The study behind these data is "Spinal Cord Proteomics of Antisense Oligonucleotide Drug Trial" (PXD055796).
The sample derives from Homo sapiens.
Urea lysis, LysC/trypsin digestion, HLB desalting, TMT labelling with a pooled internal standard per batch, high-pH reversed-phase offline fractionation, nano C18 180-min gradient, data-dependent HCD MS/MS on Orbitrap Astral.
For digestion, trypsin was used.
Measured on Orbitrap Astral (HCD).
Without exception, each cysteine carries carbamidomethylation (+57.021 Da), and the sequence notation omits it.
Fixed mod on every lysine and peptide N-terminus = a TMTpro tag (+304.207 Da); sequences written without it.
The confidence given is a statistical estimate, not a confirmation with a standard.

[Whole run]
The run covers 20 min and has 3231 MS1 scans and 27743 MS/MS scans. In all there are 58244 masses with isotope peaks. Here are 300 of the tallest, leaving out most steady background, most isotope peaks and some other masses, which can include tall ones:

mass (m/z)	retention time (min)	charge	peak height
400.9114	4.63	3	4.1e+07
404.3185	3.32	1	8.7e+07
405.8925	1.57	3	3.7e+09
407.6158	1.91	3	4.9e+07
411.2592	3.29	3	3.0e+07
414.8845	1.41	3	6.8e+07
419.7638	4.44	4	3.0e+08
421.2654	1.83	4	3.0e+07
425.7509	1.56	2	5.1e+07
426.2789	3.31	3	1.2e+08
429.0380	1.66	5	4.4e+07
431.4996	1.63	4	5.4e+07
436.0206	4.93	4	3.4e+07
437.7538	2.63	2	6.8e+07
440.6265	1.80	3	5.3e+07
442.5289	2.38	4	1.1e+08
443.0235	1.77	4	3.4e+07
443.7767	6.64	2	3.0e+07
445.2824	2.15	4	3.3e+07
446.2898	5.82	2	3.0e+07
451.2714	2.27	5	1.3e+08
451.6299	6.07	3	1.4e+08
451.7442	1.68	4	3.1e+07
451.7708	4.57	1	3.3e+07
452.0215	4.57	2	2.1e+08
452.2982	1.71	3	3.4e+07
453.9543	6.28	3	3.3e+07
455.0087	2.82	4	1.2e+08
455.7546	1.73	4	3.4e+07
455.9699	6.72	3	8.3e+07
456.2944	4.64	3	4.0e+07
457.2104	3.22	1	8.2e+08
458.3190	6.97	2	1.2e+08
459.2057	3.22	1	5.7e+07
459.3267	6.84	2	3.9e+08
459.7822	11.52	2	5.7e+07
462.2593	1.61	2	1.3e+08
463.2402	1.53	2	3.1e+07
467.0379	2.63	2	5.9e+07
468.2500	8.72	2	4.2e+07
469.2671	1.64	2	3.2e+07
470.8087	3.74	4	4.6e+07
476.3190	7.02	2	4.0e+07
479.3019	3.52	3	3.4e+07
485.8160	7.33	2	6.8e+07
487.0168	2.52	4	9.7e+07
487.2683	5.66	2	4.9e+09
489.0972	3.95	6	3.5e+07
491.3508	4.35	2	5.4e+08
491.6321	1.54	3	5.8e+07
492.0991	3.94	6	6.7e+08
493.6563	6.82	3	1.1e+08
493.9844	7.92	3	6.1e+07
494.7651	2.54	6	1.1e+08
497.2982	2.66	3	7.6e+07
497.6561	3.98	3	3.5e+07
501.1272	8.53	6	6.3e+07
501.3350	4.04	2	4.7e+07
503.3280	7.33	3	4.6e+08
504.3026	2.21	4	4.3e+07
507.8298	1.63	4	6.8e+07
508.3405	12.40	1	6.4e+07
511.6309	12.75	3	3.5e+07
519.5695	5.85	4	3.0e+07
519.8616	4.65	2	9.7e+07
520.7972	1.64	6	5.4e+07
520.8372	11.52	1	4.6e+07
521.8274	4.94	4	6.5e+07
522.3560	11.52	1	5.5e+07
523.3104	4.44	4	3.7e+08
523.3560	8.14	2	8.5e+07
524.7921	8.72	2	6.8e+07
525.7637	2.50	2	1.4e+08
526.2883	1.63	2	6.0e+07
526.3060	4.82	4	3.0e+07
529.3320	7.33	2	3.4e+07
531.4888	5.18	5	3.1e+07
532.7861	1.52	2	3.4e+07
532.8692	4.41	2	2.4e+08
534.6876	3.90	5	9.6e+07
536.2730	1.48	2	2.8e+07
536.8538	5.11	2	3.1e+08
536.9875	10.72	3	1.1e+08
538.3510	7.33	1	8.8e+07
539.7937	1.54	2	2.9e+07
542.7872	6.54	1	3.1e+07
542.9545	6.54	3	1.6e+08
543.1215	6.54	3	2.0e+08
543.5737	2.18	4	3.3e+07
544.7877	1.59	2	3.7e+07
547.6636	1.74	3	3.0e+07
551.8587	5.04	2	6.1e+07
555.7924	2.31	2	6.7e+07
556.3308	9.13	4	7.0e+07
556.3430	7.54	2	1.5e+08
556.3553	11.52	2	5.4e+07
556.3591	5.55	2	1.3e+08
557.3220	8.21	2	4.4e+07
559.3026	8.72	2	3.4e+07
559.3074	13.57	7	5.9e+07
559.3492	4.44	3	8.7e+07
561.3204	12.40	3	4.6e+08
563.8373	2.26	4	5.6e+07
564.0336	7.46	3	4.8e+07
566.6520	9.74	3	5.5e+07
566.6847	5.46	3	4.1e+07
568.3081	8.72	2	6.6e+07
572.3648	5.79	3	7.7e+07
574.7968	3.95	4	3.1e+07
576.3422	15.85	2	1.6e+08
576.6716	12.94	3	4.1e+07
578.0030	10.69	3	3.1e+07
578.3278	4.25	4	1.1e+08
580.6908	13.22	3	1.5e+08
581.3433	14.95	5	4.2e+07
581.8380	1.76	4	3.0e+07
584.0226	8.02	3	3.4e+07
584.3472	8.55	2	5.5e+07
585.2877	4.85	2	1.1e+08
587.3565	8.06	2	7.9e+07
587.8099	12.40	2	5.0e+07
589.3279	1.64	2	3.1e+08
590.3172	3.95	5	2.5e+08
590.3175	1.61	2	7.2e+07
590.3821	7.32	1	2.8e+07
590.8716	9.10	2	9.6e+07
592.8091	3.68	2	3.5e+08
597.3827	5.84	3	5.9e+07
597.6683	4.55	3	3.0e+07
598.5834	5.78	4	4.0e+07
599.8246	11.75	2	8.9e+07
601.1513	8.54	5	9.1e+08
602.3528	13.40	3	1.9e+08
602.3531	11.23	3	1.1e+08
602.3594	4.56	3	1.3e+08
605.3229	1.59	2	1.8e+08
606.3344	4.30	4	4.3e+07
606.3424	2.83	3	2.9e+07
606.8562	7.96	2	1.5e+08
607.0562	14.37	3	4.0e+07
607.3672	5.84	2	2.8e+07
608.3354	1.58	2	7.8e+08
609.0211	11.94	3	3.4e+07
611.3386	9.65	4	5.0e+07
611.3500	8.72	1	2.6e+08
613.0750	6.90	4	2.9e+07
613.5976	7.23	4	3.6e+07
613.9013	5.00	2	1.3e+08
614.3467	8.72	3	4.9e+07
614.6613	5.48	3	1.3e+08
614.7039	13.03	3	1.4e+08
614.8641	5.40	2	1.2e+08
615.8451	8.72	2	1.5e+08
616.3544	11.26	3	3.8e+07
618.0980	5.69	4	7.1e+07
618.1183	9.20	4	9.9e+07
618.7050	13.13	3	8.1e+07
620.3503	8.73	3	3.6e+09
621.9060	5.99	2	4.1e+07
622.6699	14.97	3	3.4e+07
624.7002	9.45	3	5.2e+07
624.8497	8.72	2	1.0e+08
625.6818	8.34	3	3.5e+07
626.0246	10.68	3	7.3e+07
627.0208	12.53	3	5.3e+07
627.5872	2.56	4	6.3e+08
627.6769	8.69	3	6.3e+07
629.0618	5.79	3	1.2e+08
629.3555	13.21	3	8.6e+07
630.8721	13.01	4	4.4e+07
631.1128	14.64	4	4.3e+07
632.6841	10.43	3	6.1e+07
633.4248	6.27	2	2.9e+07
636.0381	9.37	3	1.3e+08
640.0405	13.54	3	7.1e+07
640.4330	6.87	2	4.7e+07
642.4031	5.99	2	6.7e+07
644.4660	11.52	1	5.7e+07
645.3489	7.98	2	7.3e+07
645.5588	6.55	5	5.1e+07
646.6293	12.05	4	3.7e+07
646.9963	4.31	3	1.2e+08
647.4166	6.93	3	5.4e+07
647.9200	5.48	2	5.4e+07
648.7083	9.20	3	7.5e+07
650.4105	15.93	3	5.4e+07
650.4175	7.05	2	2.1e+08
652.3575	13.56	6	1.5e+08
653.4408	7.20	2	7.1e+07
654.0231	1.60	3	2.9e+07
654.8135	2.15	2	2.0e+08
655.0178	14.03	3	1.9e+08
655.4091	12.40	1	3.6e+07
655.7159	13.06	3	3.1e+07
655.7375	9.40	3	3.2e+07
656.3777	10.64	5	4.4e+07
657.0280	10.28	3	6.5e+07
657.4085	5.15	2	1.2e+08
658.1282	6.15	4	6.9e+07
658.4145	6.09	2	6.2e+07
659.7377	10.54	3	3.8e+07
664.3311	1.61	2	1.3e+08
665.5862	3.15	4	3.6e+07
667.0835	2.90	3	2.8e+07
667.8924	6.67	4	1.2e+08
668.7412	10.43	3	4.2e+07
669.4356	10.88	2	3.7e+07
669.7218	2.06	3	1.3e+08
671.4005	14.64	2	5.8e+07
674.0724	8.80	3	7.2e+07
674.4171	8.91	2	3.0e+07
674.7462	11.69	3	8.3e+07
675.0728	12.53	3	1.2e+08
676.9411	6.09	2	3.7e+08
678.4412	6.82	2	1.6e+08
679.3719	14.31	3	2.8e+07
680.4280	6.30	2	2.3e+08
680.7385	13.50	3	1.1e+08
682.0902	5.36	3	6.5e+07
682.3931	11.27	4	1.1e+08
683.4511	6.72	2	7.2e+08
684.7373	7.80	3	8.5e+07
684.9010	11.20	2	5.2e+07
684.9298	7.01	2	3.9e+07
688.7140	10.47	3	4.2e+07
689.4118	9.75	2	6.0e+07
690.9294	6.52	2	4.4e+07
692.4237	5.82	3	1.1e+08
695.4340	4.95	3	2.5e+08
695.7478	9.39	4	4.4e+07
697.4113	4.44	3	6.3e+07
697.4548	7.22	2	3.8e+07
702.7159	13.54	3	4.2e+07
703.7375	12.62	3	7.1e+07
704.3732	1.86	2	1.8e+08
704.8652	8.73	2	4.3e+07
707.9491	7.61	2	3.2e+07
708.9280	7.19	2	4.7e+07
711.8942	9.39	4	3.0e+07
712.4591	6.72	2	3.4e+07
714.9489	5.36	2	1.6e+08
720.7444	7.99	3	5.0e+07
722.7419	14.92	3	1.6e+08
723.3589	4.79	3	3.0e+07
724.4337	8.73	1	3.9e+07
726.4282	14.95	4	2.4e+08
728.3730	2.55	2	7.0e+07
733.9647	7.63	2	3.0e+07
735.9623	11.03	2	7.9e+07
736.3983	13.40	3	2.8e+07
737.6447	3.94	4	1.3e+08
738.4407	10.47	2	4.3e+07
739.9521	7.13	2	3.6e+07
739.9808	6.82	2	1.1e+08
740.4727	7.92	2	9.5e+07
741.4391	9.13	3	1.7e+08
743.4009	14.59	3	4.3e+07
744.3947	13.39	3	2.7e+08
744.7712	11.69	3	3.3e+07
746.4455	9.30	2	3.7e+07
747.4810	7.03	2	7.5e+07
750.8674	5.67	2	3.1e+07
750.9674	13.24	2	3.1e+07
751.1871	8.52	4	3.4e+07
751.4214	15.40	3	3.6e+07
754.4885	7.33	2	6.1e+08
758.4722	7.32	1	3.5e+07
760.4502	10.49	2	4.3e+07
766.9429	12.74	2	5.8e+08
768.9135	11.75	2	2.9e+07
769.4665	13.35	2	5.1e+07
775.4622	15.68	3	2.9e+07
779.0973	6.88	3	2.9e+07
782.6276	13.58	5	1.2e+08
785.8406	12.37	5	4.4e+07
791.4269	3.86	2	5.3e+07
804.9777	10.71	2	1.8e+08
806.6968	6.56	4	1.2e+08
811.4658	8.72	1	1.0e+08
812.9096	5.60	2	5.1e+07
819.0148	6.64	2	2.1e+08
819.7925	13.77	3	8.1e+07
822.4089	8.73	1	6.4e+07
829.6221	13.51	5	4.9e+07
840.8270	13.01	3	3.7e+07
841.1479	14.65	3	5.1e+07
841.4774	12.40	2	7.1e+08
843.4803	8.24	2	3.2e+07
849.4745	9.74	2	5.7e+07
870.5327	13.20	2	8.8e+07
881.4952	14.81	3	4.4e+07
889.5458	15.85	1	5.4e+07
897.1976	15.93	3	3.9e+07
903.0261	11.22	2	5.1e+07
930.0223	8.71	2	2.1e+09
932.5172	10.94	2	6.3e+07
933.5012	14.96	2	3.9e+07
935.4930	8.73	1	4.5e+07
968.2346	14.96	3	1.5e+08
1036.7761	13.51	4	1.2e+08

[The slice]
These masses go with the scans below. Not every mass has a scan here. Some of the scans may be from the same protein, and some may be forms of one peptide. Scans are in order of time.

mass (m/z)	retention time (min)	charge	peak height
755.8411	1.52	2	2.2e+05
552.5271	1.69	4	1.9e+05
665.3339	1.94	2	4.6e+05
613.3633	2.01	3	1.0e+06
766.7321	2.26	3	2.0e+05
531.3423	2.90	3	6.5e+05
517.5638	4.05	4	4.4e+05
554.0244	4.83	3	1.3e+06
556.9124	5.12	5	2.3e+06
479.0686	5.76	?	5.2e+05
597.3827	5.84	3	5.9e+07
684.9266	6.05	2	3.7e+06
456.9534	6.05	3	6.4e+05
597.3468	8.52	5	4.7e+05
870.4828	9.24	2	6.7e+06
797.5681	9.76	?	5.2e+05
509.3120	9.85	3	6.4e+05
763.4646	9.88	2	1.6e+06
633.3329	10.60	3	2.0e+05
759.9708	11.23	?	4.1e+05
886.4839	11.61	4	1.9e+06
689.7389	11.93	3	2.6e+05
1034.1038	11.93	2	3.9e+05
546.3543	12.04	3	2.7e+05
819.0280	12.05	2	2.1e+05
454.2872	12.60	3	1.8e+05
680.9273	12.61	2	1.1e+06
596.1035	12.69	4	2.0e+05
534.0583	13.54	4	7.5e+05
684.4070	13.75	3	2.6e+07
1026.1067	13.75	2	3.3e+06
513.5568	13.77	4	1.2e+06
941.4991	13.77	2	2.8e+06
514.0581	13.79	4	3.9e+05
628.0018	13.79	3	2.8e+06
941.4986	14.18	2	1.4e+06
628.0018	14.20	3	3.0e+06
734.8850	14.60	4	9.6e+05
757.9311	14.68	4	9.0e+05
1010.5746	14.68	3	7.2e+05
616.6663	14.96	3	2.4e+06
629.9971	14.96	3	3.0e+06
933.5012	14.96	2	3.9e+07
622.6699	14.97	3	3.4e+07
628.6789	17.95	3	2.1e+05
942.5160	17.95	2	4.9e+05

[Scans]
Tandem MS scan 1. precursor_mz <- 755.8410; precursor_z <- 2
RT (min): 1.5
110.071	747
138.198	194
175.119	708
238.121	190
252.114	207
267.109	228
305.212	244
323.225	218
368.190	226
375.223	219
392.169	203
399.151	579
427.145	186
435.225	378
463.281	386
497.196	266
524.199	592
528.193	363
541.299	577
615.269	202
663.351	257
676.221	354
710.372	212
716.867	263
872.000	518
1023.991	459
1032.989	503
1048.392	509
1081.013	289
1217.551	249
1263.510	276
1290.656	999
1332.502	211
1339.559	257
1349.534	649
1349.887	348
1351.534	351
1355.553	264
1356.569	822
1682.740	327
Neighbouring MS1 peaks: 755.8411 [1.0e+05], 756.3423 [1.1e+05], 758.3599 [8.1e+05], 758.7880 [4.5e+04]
Best candidate: SAPGEDEECGR
How sure: 0.90
Protein: Sortilin (SORT1, Q99523)
Explained peaks: y1 (175.119), y3 (392.169), y9 (1048.392), b2 (463.281), intact tag (305.212)

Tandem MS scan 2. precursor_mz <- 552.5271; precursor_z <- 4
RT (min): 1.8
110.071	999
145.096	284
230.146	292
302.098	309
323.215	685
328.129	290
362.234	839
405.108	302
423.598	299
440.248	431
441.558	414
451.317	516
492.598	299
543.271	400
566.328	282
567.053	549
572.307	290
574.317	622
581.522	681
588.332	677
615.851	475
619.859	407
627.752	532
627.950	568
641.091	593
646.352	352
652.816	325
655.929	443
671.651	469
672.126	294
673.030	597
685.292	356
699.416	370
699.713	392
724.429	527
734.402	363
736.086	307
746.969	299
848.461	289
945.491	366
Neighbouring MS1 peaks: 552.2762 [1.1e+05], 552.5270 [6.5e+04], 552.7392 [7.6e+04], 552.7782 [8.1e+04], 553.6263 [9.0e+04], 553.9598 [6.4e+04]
Best candidate: no reliable match

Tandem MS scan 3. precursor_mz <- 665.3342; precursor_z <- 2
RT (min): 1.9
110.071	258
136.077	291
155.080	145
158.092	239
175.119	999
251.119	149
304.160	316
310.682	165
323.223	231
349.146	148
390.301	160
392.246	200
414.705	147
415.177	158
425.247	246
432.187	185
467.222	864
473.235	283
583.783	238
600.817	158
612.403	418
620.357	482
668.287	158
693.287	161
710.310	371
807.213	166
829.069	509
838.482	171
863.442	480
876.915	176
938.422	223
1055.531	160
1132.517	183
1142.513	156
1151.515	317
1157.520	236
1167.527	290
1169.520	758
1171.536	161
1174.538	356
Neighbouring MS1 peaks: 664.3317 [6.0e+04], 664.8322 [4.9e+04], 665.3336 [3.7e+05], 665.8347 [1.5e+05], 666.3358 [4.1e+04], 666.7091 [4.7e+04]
Best candidate: SIDQDYER
How sure: 0.99
Protein: Tight junction protein 2 (TJP2, Q9UDY2)
Explained peaks: y1 (175.119), y2 (304.160), y3 (467.222), y5 (710.310), y7 (938.422), b1 (392.246), b3 (620.357), b5 (863.442), y1-NH3 (158.092), y5-NH3 (693.287), imm Y (136.077)

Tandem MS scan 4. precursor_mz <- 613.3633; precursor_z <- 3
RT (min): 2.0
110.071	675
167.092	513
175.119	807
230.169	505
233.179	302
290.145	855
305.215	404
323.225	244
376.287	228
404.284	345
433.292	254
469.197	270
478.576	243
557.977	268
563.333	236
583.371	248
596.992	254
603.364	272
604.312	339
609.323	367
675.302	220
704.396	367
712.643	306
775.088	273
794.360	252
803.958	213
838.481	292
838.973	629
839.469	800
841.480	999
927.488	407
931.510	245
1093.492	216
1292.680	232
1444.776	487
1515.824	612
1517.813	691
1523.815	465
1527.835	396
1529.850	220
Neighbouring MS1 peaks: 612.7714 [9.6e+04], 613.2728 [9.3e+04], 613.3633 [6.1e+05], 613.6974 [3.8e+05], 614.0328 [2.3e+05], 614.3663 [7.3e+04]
Best candidate: KQQCSFK
How sure: 0.40
Next best: another sequence or form, 0.60
Protein: Semaphorin-4B (SEMA4B, Q9NPR2), if the peptide is right
Explained peaks: b2 2+ (433.292), intact tag (305.215)

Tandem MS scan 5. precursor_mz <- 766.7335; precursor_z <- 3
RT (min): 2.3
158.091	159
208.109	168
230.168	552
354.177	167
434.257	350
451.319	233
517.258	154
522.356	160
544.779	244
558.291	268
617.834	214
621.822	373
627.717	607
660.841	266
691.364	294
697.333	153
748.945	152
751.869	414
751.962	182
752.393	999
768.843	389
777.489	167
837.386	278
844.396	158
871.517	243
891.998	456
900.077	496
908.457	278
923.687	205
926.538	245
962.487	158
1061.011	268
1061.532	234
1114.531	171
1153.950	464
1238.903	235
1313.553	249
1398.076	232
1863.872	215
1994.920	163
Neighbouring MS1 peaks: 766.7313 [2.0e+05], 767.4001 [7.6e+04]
Best candidate: no reliable match

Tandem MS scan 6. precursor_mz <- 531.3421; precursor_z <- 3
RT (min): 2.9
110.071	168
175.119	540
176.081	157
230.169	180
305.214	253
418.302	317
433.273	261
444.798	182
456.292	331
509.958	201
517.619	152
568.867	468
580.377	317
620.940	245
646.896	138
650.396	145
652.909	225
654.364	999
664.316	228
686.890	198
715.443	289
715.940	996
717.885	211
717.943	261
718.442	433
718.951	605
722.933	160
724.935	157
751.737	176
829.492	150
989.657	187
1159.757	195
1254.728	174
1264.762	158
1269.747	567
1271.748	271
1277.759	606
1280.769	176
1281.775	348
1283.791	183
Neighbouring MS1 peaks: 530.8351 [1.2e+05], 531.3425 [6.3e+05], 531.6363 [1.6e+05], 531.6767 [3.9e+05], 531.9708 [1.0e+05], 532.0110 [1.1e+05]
Best candidate: QKLASAPLR
How sure: 0.30
Next best: another sequence or form, 0.70
Protein: Separin (ESPL1, Q14674), if the peptide is right
Explained peaks: y1 (175.119), y4 (456.292), y8 (1159.757), y8 2+ (580.377), b1 (433.273), b5 2+ (568.867), b7 2+ (652.909), intact tag (305.214)

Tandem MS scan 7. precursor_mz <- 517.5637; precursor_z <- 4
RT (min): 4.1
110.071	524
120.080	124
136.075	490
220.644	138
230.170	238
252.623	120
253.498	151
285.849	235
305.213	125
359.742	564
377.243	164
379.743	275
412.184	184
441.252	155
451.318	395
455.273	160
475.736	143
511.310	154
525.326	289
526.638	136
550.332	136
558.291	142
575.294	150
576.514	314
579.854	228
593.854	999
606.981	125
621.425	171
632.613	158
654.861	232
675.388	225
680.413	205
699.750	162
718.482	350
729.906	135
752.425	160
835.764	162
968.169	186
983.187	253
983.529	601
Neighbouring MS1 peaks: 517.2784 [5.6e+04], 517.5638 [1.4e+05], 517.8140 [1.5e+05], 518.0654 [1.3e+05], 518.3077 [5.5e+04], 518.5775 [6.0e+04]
Best candidate: LPSRPPPHYPGIK
How sure: 0.99
Protein: Dysferlin (DYSF, O75923)
Explained peaks: y1 (451.318), y3 (621.425), y4 (718.482), y4 2+ (359.742), b4 2+ (379.743), b7 2+ (525.326), b8 2+ (593.854), b9 2+ (675.388), b11 2+ (752.425), imm H (110.071), imm Y (136.075), intact tag (305.213)

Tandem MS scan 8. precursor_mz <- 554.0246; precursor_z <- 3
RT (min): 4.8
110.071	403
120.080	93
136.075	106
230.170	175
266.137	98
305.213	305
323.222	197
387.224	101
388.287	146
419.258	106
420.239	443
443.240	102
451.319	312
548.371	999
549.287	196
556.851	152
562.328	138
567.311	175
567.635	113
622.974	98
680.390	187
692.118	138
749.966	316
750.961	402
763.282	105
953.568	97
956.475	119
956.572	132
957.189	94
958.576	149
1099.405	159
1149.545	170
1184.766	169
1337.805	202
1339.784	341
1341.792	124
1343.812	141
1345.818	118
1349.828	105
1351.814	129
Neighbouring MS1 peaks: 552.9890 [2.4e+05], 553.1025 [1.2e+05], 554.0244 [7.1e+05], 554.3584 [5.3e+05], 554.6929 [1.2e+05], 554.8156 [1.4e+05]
Best candidate: no peptide assigned

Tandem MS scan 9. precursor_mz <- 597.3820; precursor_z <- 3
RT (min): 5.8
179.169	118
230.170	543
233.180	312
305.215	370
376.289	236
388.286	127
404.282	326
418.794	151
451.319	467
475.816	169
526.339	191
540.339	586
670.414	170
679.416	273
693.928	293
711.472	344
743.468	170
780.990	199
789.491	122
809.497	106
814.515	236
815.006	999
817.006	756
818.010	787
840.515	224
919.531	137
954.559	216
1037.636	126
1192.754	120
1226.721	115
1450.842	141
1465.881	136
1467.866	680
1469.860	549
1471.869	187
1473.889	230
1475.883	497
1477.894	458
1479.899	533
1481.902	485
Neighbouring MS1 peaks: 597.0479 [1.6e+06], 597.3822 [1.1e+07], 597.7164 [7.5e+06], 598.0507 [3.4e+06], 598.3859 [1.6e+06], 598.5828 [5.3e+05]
Best candidate: VKNELFK
How sure: 0.99
Protein: Hydroxyacyl-coenzyme A dehydrogenase, mitochondrial (HADH, Q16836)
Explained peaks: y1 (451.319), y3 (711.472), y4 (840.515), y5 (954.559), y6 2+ (693.928), b1 (404.282), b2 2+ (418.794), b3 2+ (475.816), b4 2+ (540.339), b5 (1192.754), b6 2+ (670.414), a1 (376.289), intact tag (305.215)

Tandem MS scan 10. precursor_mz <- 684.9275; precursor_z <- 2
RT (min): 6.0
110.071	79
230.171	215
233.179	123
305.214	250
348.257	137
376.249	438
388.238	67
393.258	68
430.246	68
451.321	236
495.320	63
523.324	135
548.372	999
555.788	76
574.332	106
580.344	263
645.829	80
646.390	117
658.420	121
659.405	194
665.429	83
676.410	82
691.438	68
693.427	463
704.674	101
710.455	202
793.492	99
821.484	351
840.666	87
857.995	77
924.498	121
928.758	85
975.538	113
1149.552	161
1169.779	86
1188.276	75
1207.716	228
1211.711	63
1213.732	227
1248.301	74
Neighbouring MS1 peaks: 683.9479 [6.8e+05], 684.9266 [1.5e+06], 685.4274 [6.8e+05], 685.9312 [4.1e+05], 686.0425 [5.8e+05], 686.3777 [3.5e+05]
Best candidate: AFGLQPK
How sure: 0.99
Protein: Dysferlin (DYSF, O75923)
Explained peaks: y1 (451.321), y2 (548.372), b1 (376.249), b2 (523.324), b3 (580.344), b4 (693.427), b5 (821.484), y3-H2O (658.420), y3-NH3 (659.405), a1 (348.257), a2 (495.320), a4 (665.429), a5 (793.492), precursor-NH3 2+ (676.410), intact tag (305.214)

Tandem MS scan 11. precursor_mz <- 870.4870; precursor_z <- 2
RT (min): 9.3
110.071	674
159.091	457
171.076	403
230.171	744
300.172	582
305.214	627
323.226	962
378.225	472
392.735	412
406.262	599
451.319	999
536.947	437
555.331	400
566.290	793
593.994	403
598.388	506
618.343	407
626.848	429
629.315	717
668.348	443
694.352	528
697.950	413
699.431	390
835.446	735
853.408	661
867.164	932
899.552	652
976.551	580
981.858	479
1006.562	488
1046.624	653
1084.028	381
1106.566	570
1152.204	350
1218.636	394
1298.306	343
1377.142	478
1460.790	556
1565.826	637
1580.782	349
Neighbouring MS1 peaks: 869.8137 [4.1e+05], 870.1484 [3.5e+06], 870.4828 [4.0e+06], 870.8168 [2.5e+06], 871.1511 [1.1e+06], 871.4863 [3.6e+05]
Best candidate: TCQFLSTFK
How sure: 0.99
Protein: Serpin B9 (SERPINB9, P50453)
Explained peaks: y1 (451.319), y2 (598.388), y3 (699.431), y5 (899.552), y6 (1046.624), b1 (406.262), b2 (566.290), b3 (694.352), intact tag (305.214)

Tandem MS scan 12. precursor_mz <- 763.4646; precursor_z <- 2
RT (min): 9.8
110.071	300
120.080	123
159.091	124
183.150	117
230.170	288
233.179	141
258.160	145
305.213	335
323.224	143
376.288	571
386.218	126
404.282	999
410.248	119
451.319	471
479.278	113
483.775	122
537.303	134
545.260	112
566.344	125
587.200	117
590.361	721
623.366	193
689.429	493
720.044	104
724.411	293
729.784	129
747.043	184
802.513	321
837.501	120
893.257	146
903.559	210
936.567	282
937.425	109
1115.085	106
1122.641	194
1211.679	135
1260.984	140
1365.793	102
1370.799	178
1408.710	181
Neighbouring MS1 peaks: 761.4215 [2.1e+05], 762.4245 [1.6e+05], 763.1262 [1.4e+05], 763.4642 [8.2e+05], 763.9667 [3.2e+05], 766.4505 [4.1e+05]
Best candidate: VWVLTGDK
How sure: 0.99
Protein: Phospholipid-transporting ATPase IH (ATP11A, P98196) (or a close relative)
Explained peaks: y1 (451.319), y2 (566.344), y3 (623.366), y4 (724.411), y5 (837.501), y6 (936.567), y7 (1122.641), b1 (404.282), b2 (590.361), b3 (689.429), b4 (802.513), b5 (903.559), y5-H2O 2+ (410.248), a1 (376.288), imm W (159.091), intact tag (305.213)

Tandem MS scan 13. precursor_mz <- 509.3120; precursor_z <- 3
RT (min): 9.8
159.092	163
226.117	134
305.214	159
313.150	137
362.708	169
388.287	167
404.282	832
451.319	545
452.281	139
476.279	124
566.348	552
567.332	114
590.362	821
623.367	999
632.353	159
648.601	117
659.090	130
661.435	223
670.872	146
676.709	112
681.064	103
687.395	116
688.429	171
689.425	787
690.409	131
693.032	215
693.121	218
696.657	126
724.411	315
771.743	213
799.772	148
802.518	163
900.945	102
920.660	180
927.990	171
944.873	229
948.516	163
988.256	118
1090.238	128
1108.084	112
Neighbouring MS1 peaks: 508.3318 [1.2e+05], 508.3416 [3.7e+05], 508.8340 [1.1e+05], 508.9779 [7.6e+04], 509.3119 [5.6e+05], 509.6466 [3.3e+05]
The same neutral mass as scan 12, at another charge and at about the same time. Shared peaks include that scan's b1, b2, b3, b4, y1, y2, y3 and y4.
Best candidate: VWVLTGDK
How sure: 0.99
Protein: Phospholipid-transporting ATPase IH (ATP11A, P98196) (or a close relative)
Explained peaks: y1 (451.319), y2 (566.348), y3 (623.367), y4 (724.411), y4 2+ (362.708), b1 (404.282), b2 (590.362), b3 (689.425), b4 (802.518), a3 (661.435), imm W (159.092), intact tag (305.214)

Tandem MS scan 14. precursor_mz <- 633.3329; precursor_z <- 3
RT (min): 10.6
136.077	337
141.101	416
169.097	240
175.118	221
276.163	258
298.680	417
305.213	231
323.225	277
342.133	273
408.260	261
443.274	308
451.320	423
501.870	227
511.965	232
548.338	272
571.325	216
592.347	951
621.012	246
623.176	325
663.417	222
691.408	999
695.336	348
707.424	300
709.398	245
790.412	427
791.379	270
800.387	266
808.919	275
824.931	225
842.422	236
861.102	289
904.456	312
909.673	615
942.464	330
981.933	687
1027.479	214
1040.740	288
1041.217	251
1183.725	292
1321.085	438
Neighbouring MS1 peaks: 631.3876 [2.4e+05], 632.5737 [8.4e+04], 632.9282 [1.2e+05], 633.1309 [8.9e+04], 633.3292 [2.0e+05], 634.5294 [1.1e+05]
Best candidate: MVGVPAALDM(+15.99)M(+15.99)LTGR
How sure: 0.60
Next best: another sequence or form, 0.40
Protein: Trifunctional enzyme subunit alpha, mitochondrial (HADHA, P40939), if the peptide is right
Explained peaks: y1 (175.118), b3 (592.347), b4 (691.408), y8-CH4SO (904.456), a1 (408.260), a4 (663.417), intact tag (305.213)

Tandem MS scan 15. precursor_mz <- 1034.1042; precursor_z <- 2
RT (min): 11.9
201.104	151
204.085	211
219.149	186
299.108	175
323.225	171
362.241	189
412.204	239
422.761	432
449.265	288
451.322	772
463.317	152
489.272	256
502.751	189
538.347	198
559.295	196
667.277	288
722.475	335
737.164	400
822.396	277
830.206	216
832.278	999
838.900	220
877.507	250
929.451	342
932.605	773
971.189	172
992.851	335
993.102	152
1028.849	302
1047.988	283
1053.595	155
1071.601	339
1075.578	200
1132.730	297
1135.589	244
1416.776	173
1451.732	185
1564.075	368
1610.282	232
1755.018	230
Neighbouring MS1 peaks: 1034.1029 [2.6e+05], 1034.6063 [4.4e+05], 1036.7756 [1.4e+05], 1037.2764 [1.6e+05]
Best candidate: GSPM(+15.99)EISLPIALSK
How sure: 0.99
Protein: Leukotriene A-4 hydrolase (LTA4H, P09960)
Explained peaks: y1 (451.322), y2 (538.347), y4 (722.475), y6 (932.605), y8 (1132.730), b1 (362.241), b2 (449.265), b5 (822.396), b8 (1135.589), b11 (1416.776), b8-CH4SO (1071.601)

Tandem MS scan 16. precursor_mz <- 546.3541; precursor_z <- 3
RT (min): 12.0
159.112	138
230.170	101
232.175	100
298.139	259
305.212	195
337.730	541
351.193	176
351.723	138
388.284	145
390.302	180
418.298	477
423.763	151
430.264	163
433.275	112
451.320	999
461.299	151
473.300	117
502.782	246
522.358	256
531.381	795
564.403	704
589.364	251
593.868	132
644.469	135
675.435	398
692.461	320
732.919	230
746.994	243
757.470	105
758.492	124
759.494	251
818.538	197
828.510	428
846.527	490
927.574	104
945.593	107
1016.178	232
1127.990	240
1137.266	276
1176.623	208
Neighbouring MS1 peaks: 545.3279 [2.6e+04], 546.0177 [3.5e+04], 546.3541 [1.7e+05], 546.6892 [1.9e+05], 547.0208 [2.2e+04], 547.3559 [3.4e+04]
Best candidate: ILLDSVQLK
How sure: 0.99
Protein: 1-phosphatidylinositol 3-phosphate 5-kinase (PIKFYVE, Q9Y2I7)
Explained peaks: y1 (451.320), y2 (564.403), y3 (692.461), b1 (418.298), b2 (531.381), b3 (644.469), b4 (759.494), b5 (846.527), b6 (945.593), y3-NH3 (675.435), b5-H2O (828.510), b6-H2O (927.574), a1 (390.302), intact tag (305.212)

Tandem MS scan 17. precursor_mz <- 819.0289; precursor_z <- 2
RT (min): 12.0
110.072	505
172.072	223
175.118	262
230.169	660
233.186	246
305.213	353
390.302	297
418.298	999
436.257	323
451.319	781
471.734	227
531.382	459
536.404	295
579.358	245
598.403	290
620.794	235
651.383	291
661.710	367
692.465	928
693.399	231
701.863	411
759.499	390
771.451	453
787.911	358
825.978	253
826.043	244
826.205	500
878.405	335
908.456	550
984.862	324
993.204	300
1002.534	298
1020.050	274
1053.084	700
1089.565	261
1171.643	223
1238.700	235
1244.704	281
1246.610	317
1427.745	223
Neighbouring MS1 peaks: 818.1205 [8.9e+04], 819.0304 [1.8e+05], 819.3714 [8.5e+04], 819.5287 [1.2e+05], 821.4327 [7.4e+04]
Same neutral mass as scan 16, in a different charge state and at about the same time. Recurring here: that scan's b1, b2, b4, y1 and y3.
Best candidate: ILLDSVQLK
How sure: 0.99
Protein: 1-phosphatidylinositol 3-phosphate 5-kinase (PIKFYVE, Q9Y2I7)
Explained peaks: y1 (451.319), y3 (692.465), b1 (418.298), b2 (531.382), b4 (759.499), a1 (390.302), intact tag (305.213)

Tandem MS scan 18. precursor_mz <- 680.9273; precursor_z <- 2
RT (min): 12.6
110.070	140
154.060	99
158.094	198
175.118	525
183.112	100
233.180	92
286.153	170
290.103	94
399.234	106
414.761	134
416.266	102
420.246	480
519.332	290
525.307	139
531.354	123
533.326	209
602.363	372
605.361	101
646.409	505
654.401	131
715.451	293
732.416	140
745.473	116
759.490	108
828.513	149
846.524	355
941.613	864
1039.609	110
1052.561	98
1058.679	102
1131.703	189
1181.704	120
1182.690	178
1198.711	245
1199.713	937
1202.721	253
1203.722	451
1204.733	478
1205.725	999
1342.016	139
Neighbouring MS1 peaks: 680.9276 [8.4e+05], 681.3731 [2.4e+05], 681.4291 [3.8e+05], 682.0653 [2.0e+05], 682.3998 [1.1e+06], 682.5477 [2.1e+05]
Best candidate: DLILSVLQR
How sure: 0.99
Protein: Synaptotagmin-like protein 4 (SYTL4, Q96C24)
Explained peaks: y1 (175.118), y3 (416.266), y5 (602.363), y6 (715.451), y7 2+ (414.761), y8 (941.613), b1 (420.246), b2 (533.326), b3 (646.409), b4 (759.490), b5 (846.524), b7 (1058.679), y1-NH3 (158.094), y2-NH3 (286.153), y3-NH3 (399.234), b5-H2O (828.513)

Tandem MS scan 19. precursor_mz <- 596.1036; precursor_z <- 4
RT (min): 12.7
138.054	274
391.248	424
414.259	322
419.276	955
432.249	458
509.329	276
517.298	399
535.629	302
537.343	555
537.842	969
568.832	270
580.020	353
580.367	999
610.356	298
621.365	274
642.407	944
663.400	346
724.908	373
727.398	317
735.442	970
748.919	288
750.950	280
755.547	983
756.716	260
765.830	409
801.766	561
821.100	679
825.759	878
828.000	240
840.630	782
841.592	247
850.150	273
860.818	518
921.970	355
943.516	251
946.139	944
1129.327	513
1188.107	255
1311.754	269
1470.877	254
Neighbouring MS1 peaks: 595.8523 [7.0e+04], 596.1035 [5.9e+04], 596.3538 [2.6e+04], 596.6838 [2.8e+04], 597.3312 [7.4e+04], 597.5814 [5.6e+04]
Best candidate: RPVVLFGPIADIAM(+15.99)EK selected as M+1
How sure: 0.65
Next best: another sequence or form, 0.35
Protein: Tight junction protein 2 (TJP2, Q9UDY2), if the peptide is right
Explained peaks: y2 (580.367), y3 (727.398), b7 2+ (537.343), b9 2+ (642.407), b11 2+ (735.442), y3-CH4SO (663.400), b7 2+ isotope (537.842)

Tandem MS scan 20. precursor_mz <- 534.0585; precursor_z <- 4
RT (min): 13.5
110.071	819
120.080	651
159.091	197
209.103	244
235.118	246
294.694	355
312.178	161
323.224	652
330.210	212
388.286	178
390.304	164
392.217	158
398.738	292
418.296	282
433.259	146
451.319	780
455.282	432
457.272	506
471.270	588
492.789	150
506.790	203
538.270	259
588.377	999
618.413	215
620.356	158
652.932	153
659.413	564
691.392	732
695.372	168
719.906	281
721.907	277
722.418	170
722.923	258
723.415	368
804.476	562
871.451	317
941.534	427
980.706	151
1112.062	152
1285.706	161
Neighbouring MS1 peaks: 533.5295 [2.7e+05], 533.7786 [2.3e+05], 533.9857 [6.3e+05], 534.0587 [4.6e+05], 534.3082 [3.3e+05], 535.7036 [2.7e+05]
Best candidate: IISVFVDALPHVPEHR
How sure: 0.90
Protein: HEAT repeat-containing protein 1 (HEATR1, Q9H583)
Explained peaks: y2 (312.178), y4 (538.270), y7 (871.451), b1 (418.296), b3 (618.413), a1 (390.304), imm H (110.071), imm F (120.080)

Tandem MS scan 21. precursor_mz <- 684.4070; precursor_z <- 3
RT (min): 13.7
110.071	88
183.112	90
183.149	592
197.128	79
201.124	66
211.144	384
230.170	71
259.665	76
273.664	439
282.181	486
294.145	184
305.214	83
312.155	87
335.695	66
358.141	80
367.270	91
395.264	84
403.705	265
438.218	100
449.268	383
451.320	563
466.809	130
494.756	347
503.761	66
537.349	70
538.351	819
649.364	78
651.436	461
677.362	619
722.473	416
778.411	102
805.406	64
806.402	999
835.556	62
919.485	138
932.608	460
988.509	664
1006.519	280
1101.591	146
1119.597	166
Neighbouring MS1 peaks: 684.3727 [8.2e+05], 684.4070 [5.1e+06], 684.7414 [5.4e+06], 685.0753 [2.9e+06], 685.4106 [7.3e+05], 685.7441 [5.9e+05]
Relative to scan 15, the neutral mass is about 15.99 Da lighter. The peaks in common include that scan's b2, y1, y2, y4 and y6. Moved by the same mass: scan 15's b5 to 806.402, b8 to 1119.597.
Best candidate: GSPMEISLPIALSK
How sure: 0.99
Protein: Leukotriene A-4 hydrolase (LTA4H, P09960)
Explained peaks: y1 (451.320), y2 (538.351), y3 (651.436), y4 (722.473), y5 (835.556), y6 (932.608), y6 2+ (466.809), b2 (449.268), b4 (677.362), b5 (806.402), b6 (919.485), b7 (1006.519), b8 (1119.597), b7-H2O (988.509), b8-H2O (1101.591), a4 (649.364), a5 (778.411), internal IS-H2O (183.112), internal LP-CO (183.149), internal IS (201.124), internal LP (211.144), internal PIA (282.181), internal PME (358.141), internal LPIA (395.264), intact tag (305.214)

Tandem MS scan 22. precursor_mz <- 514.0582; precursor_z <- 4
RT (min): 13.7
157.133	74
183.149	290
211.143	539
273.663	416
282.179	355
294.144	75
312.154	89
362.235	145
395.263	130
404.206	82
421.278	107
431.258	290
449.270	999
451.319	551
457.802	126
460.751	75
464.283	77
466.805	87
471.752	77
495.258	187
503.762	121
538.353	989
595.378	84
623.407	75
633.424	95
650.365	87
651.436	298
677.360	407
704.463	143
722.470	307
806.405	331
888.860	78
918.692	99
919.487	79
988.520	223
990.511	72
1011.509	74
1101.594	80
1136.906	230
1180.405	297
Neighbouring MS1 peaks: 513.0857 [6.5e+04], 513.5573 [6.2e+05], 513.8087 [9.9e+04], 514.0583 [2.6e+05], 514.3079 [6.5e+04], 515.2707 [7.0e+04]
Best candidate: GSPMEISLPIALSK selected as M+2
How sure: 0.99
Protein: Leukotriene A-4 hydrolase (LTA4H, P09960)
Explained peaks: y1 (451.319), y2 (538.353), y3 (651.436), y4 (722.470), y6 2+ (466.805), y9 2+ (623.407), b1 (362.235), b2 (449.270), b4 (677.360), b5 (806.405), b6 (919.487), y3-H2O (633.424), y4-H2O (704.463), y6-H2O 2+ (457.802), b2-H2O (431.258), b8-H2O (1101.594), a2 (421.278), internal LP-CO (183.149), internal LP (211.143), internal PIA (282.179), internal LPIA (395.263)

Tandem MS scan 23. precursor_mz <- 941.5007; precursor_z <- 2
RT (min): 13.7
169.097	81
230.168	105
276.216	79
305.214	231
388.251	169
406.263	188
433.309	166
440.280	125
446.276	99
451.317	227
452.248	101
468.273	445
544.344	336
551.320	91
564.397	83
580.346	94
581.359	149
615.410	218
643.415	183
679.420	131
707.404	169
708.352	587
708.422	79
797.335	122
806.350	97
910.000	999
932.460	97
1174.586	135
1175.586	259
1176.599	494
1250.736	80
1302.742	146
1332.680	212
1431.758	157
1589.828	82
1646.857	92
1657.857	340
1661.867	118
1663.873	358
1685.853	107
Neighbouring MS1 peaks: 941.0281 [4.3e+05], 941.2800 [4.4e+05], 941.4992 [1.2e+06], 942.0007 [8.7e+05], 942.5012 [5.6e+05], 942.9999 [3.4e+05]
Best candidate: M(+15.99)VGVPAALDMMLTGR
How sure: 0.90
Protein: Trifunctional enzyme subunit alpha, mitochondrial (HADHA, P40939)
Explained peaks: y4 (446.276), y6 (708.352), y11 (1175.586), b1 (452.248), b2 (551.320), b4 (707.404), y7-NH3 (806.350), b3-CH4SO (544.344), a3 (580.346), intact tag (305.214)

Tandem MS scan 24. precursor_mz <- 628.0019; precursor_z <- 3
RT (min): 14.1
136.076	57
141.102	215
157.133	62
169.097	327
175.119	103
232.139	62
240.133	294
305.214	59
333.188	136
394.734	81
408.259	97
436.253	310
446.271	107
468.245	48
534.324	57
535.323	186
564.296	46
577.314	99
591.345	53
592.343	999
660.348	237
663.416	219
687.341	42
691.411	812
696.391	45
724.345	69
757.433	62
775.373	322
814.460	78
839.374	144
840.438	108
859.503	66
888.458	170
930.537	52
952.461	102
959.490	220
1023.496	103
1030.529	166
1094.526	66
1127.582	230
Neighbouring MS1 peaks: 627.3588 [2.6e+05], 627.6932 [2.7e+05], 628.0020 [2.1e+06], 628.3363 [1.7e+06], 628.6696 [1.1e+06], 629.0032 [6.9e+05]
Best candidate: MVGVPAALDM(+15.99)MLTGR
How sure: 0.90
Next best: MVGVPAALDMM(+15.99)LTGR, 0.10
Protein: Trifunctional enzyme subunit alpha, mitochondrial (HADHA, P40939)
Explained peaks, assuming the first: y1 (175.119), y2 (232.139), y3 (333.188), y4 (446.271), y5 (577.314), y6 (724.345), y7 (839.374), y8 (952.461), y9 (1023.496), y10 (1094.526), b1 (436.253), b2 (535.323), b3 (592.343), b4 (691.411), b6 (859.503), b7 (930.537), y6-CH4SO (660.348), y7-CH4SO (775.373), y8-CH4SO (888.458), y9-CH4SO (959.490), y10-CH4SO (1030.529), y11-CH4SO (1127.582), a1 (408.259), a4 (663.416), internal PA-CO (141.102), internal PA (169.097), internal PAA (240.133), internal PAALD (468.245), intact tag (305.214)
Apparently also in the isolation window: DLYSGLIGPLIVCR (3+, m/z 627.36): b3 (696.391), y6 (757.433), y7 (814.460), b5 (840.438)

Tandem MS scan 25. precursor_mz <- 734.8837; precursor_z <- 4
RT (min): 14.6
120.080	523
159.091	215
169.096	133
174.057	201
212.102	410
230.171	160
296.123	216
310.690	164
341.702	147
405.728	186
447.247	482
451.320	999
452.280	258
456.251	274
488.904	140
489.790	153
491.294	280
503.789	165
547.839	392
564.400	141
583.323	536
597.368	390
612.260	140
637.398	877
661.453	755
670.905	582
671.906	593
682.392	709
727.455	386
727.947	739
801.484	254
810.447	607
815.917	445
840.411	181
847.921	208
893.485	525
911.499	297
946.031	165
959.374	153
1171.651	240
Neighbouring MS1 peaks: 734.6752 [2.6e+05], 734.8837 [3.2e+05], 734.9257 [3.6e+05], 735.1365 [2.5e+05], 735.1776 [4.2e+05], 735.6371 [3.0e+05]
Best candidate: FMVQTIFAPPNTSDM(+15.99)EAVWK
How sure: 0.90
Protein: Vesicle-associated membrane protein-associated protein A (VAPA, Q9P0L0)
Explained peaks: y1 (451.320), y2 (637.398), y12 2+ (847.921), b1 (452.280), b2 (583.323), b3 (682.392), b4 (810.447), b5 (911.499), b7 (1171.651), y2-NH3 2+ (310.690), y12-CH4SO 2+ (815.917), b5-H2O (893.485), internal AP (169.096), internal PN (212.102), internal PPNTSD (612.260), imm F (120.080), imm W (159.091)

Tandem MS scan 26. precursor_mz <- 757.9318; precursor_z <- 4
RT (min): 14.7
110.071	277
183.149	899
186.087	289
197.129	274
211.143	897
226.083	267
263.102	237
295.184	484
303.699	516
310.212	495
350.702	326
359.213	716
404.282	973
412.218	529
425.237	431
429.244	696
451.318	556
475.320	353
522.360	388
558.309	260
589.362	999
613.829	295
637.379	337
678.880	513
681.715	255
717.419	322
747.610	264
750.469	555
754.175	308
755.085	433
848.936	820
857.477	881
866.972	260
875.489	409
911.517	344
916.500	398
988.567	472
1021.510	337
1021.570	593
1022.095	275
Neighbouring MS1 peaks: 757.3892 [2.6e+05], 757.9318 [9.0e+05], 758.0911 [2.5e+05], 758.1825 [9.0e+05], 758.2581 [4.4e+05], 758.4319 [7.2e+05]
Best candidate: VANQASLPLVDFIIQNGGHLDAK
How sure: 0.99
Protein: Arf-GAP with SH3 domain, ANK repeat and PH domain-containing protein 3 (ASAP3, Q8TDY4)
Explained peaks: y1 (451.318), y2 (522.360), y3 (637.379), y4 (750.469), y8 2+ (558.309), y10 2+ (678.880), b1 (404.282), b2 (475.320), b3 (589.362), b4 (717.419), b6 (875.489), b7 (988.567), y9-NH3 2+ (613.829), b6-H2O (857.477), internal LP-CO (183.149), internal AN (186.087), internal LP (211.143), internal DF (263.102), internal PLV (310.212), internal PLVD (425.237), imm H (110.071)

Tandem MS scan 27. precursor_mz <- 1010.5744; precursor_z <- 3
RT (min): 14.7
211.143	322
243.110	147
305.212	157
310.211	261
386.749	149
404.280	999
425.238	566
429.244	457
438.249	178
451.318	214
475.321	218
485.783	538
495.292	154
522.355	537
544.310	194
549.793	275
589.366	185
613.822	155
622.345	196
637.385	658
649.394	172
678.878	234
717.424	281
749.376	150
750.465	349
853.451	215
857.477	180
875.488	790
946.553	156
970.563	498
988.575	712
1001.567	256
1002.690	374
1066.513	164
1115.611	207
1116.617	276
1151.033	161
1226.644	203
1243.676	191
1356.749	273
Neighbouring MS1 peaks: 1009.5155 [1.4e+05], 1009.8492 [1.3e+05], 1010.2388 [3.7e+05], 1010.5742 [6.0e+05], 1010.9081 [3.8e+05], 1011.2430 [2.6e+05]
Best candidate: VANQASLPLVDFIIQNGGHLDAK selected as M+1
How sure: 0.99
Protein: Arf-GAP with SH3 domain, ANK repeat and PH domain-containing protein 3 (ASAP3, Q8TDY4)
Explained peaks: y1 (451.318), y2 (522.355), y3 (637.385), y4 (750.465), y7 (1001.567), y8 (1115.611), y9 (1243.676), y9 2+ (622.345), y10 (1356.749), y10 2+ (678.878), b1 (404.280), b2 (475.321), b3 (589.366), b4 (717.424), b6 (875.488), b7 (988.575), y8-NH3 2+ (549.793), y9-NH3 (1226.644), y9-NH3 2+ (613.822), b6-H2O (857.477), b7-H2O (970.563), internal LP (211.143), internal NQ (243.110), internal PLV (310.211), internal PLVD (425.238), intact tag (305.212), y8 isotope (1116.617)

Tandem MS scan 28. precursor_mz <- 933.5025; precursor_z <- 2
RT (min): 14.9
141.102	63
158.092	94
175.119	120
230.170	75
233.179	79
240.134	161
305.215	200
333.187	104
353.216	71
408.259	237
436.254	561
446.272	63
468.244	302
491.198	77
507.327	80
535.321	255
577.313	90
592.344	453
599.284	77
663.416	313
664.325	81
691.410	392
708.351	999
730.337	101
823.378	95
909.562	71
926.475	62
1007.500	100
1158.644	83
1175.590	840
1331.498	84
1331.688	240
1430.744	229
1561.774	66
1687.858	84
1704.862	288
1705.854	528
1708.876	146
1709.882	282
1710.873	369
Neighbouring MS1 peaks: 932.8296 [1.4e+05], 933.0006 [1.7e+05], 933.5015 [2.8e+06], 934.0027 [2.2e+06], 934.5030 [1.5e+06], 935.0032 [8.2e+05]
Relative to scan 24, this peptide measures about 15.99 Da lighter. The peaks in common include that scan's b1, b2, b3, b4, y1, y3, y4 and y5. Shifted by that mass: that scan's y6 to 708.351, y7 to 823.378, y9 to 1007.500.
Best candidate: MVGVPAALDMMLTGR
How sure: 0.99
Protein: Trifunctional enzyme subunit alpha, mitochondrial (HADHA, P40939)
Explained peaks: y1 (175.119), y3 (333.187), y4 (446.272), y5 (577.313), y6 (708.351), y7 (823.378), y9 (1007.500), y11 (1175.590), y13 (1331.688), y14 (1430.744), b1 (436.254), b2 (535.321), b3 (592.344), b4 (691.410), b9 (1158.644), y1-NH3 (158.092), a1 (408.259), a2 (507.327), a4 (663.416), internal PAA (240.134), internal VGVP (353.216), internal PAALD (468.244), internal LDMM (491.198), internal PAALDM (599.284), intact tag (305.215)

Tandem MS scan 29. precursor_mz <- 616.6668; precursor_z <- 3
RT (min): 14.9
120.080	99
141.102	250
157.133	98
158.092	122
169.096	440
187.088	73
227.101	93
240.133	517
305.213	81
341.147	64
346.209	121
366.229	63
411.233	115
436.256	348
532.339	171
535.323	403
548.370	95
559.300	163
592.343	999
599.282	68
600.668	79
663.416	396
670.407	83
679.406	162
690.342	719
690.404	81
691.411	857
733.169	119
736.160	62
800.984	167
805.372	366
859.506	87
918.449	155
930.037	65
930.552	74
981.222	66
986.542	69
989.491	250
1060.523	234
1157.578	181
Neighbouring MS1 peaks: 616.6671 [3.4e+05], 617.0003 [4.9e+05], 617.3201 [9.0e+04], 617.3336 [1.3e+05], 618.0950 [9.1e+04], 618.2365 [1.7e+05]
Against scan 28, this peptide measures about 18.01 Da lighter. Shared peaks include scan 28's b1, b2, b3 and b4. Shifted by that mass: scan 28's y5 to 559.300, y6 to 690.342, y7 to 805.372, y9 to 989.491, y11 to 1157.578.
Best candidate: MVGVPAALDMMLT(-18.01)GR
How sure: 0.75
Next best: another sequence or form, 0.25
Protein: Trifunctional enzyme subunit alpha, mitochondrial (HADHA, P40939), if the peptide is right
Explained peaks: y3 2+ (158.092), y5 (559.300), y6 (690.342), y7 (805.372), y8 (918.449), y9 (989.491), y10 (1060.523), y11 (1157.578), b1 (436.256), b2 (535.323), b3 (592.343), b4 (691.411), b6 (859.506), y4-NH3 (411.233), a4 (663.416), internal PA-CO (141.102), internal PA (169.096), internal PAA (240.133), internal PAALDM (599.282), intact tag (305.213)

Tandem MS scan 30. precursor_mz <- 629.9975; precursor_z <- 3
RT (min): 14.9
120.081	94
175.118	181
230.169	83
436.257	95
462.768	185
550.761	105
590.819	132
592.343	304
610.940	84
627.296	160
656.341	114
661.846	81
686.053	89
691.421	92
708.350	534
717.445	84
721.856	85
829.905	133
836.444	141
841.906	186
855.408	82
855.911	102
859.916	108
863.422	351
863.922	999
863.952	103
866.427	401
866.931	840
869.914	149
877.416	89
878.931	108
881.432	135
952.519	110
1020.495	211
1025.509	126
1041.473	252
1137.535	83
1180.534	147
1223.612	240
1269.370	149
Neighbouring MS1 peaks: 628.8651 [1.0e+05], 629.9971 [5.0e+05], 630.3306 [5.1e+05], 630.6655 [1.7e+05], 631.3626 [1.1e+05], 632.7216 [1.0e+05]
Best candidate: MVGVPAALDMMLTGR + a sodium ion in place of a proton (+21.982 Da) (site open)
How sure: 0.40
Next best: another sequence or form, 0.60
Protein: Trifunctional enzyme subunit alpha, mitochondrial (HADHA, P40939), if the peptide is right
Explained peaks: y1 (175.118), y6 (708.350), y10 2+ (550.761), b1 (436.257), b3 (592.343), y11-NH3 (1180.534)

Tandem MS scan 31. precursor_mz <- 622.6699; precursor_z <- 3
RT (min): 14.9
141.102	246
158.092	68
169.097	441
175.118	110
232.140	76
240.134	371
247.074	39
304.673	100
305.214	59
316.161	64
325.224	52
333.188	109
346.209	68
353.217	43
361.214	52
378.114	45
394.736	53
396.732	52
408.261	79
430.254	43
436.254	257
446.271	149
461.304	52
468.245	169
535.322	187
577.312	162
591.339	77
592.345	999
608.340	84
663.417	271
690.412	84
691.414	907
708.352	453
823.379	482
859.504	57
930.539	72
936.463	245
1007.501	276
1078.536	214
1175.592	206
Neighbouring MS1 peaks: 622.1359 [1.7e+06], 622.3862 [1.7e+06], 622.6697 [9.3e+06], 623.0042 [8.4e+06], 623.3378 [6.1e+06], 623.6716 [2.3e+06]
Same neutral mass as scan 28, in a different charge state and at about the same time. The peaks in common include that scan's y1, y3, y4, y5, y6, y7, y9 and y11.
Best candidate: MVGVPAALDMMLTGR
How sure: 0.99
Protein: Trifunctional enzyme subunit alpha, mitochondrial (HADHA, P40939)
Explained peaks: y1 (175.118), y2 (232.140), y3 (333.188), y4 (446.271), y5 (577.312), y6 (708.352), y7 (823.379), y8 (936.463), y9 (1007.501), y10 (1078.536), y11 (1175.592), b1 (436.254), b2 (535.322), b3 (592.345), b4 (691.414), b6 (859.504), b7 (930.539), y1-NH3 (158.092), y3-NH3 (316.161), a1 (408.261), a4 (663.417), internal PA-CO (141.102), internal PA (169.097), internal PAA (240.134), internal DM (247.074), internal VGVP (353.217), internal DMM (378.114), internal PAALD (468.245), intact tag (305.214)

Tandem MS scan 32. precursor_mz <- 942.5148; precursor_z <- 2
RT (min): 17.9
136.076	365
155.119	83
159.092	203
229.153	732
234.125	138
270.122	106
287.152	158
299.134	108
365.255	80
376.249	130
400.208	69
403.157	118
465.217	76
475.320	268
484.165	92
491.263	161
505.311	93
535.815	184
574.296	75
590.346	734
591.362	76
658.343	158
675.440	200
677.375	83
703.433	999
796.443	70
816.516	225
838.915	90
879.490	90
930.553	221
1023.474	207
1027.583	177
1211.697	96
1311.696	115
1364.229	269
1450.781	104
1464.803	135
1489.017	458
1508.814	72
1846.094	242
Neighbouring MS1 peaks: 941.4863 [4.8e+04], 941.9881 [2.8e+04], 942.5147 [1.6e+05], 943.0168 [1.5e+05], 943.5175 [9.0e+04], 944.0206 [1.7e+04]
Best candidate: AVDLLNYTQWFPI
How sure: 0.99
Protein: Tight junction protein 2 (TJP2, Q9UDY2)
Explained peaks: y2 (229.153), b1 (376.249), b2 (475.320), b3 (590.346), b4 (703.433), b5 (816.516), b6 (930.553), b10 (1508.814), a4 (675.440), imm Y (136.076), imm W (159.092)

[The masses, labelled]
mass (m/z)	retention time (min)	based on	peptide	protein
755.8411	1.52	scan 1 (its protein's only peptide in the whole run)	SAPGEDEECGR	SORT1 (rests on one peptide)
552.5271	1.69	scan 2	unassigned	-
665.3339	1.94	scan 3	SIDQDYER	TJP2
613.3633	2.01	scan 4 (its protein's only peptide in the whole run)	KQQCSFK (only a guess)	SEMA4B, if the peptide is right (rests on one peptide)
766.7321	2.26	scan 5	unassigned	-
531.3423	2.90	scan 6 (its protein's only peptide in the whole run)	QKLASAPLR (only a guess)	ESPL1, if the peptide is right (rests on one peptide)
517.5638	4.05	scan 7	LPSRPPPHYPGIK	DYSF
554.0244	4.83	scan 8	unassigned	-
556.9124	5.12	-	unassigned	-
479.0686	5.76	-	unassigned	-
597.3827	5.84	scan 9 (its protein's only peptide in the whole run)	VKNELFK	HADH (rests on one peptide)
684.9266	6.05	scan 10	AFGLQPK	DYSF
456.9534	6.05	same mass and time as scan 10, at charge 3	AFGLQPK	DYSF
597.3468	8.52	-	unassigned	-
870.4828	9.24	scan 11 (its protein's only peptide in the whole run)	TCQFLSTFK	SERPINB9 (rests on one peptide)
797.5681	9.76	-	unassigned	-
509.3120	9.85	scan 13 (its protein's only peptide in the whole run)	VWVLTGDK	ATP11A (or a close relative) (rests on one peptide)
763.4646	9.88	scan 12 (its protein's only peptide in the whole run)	VWVLTGDK	ATP11A (or a close relative) (rests on one peptide)
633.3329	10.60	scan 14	MVGVPAALDM(+15.99)M(+15.99)LTGR (uncertain)	HADHA, if the peptide is right
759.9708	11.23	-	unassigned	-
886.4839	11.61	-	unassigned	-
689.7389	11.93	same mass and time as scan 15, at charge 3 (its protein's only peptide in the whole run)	GSPM(+15.99)EISLPIALSK	LTA4H (rests on one peptide)
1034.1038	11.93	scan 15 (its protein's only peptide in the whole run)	GSPM(+15.99)EISLPIALSK	LTA4H (rests on one peptide)
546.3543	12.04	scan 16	ILLDSVQLK	PIKFYVE
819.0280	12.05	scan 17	ILLDSVQLK	PIKFYVE
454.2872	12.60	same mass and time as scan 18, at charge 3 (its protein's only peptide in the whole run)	DLILSVLQR	SYTL4 (rests on one peptide)
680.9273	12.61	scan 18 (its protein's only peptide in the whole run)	DLILSVLQR	SYTL4 (rests on one peptide)
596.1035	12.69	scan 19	RPVVLFGPIADIAM(+15.99)EK selected as M+1 (uncertain)	TJP2, if the peptide is right
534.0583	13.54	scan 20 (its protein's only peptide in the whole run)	IISVFVDALPHVPEHR	HEATR1 (rests on one peptide)
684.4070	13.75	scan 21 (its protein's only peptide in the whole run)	GSPMEISLPIALSK	LTA4H (rests on one peptide)
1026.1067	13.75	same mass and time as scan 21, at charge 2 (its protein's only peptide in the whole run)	GSPMEISLPIALSK	LTA4H (rests on one peptide)
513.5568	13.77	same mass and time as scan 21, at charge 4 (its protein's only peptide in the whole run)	GSPMEISLPIALSK	LTA4H (rests on one peptide)
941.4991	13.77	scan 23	M(+15.99)VGVPAALDMMLTGR	HADHA
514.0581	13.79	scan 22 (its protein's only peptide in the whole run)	GSPMEISLPIALSK selected as M+2	LTA4H (rests on one peptide)
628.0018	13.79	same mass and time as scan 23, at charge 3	M(+15.99)VGVPAALDMMLTGR	HADHA
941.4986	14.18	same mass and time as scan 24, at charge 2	MVGVPAALDM(+15.99)MLTGR (site uncertain)	HADHA
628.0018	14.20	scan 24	MVGVPAALDM(+15.99)MLTGR (site uncertain)	HADHA
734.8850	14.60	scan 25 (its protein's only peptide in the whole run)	FMVQTIFAPPNTSDM(+15.99)EAVWK	VAPA (rests on one peptide)
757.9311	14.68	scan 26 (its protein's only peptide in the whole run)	VANQASLPLVDFIIQNGGHLDAK	ASAP3 (rests on one peptide)
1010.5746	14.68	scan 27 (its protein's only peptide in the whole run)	VANQASLPLVDFIIQNGGHLDAK selected as M+1	ASAP3 (rests on one peptide)
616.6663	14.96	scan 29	MVGVPAALDMMLT(-18.01)GR (uncertain)	HADHA, if the peptide is right
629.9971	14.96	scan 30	MVGVPAALDMMLTGR and a sodium ion in place of a proton (+21.982 Da), position not fixed by the fragments (only a guess)	HADHA, if the peptide is right
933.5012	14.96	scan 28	MVGVPAALDMMLTGR	HADHA
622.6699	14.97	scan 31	MVGVPAALDMMLTGR	HADHA
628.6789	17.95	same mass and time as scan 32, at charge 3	AVDLLNYTQWFPI	TJP2
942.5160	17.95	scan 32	AVDLLNYTQWFPI	TJP2

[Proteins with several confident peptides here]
- Scans 3 and 32: 2 peptides of Tight junction protein 2 (TJP2, Q9UDY2). These scans cover residues 244-251 and 797-809 of its 1190 residues. Scan 19 may belong here too.
- Scans 7 and 10: 2 peptides of Dysferlin (DYSF, O75923). These scans cover residues 189-201 and 1587-1593 of its 2080 residues.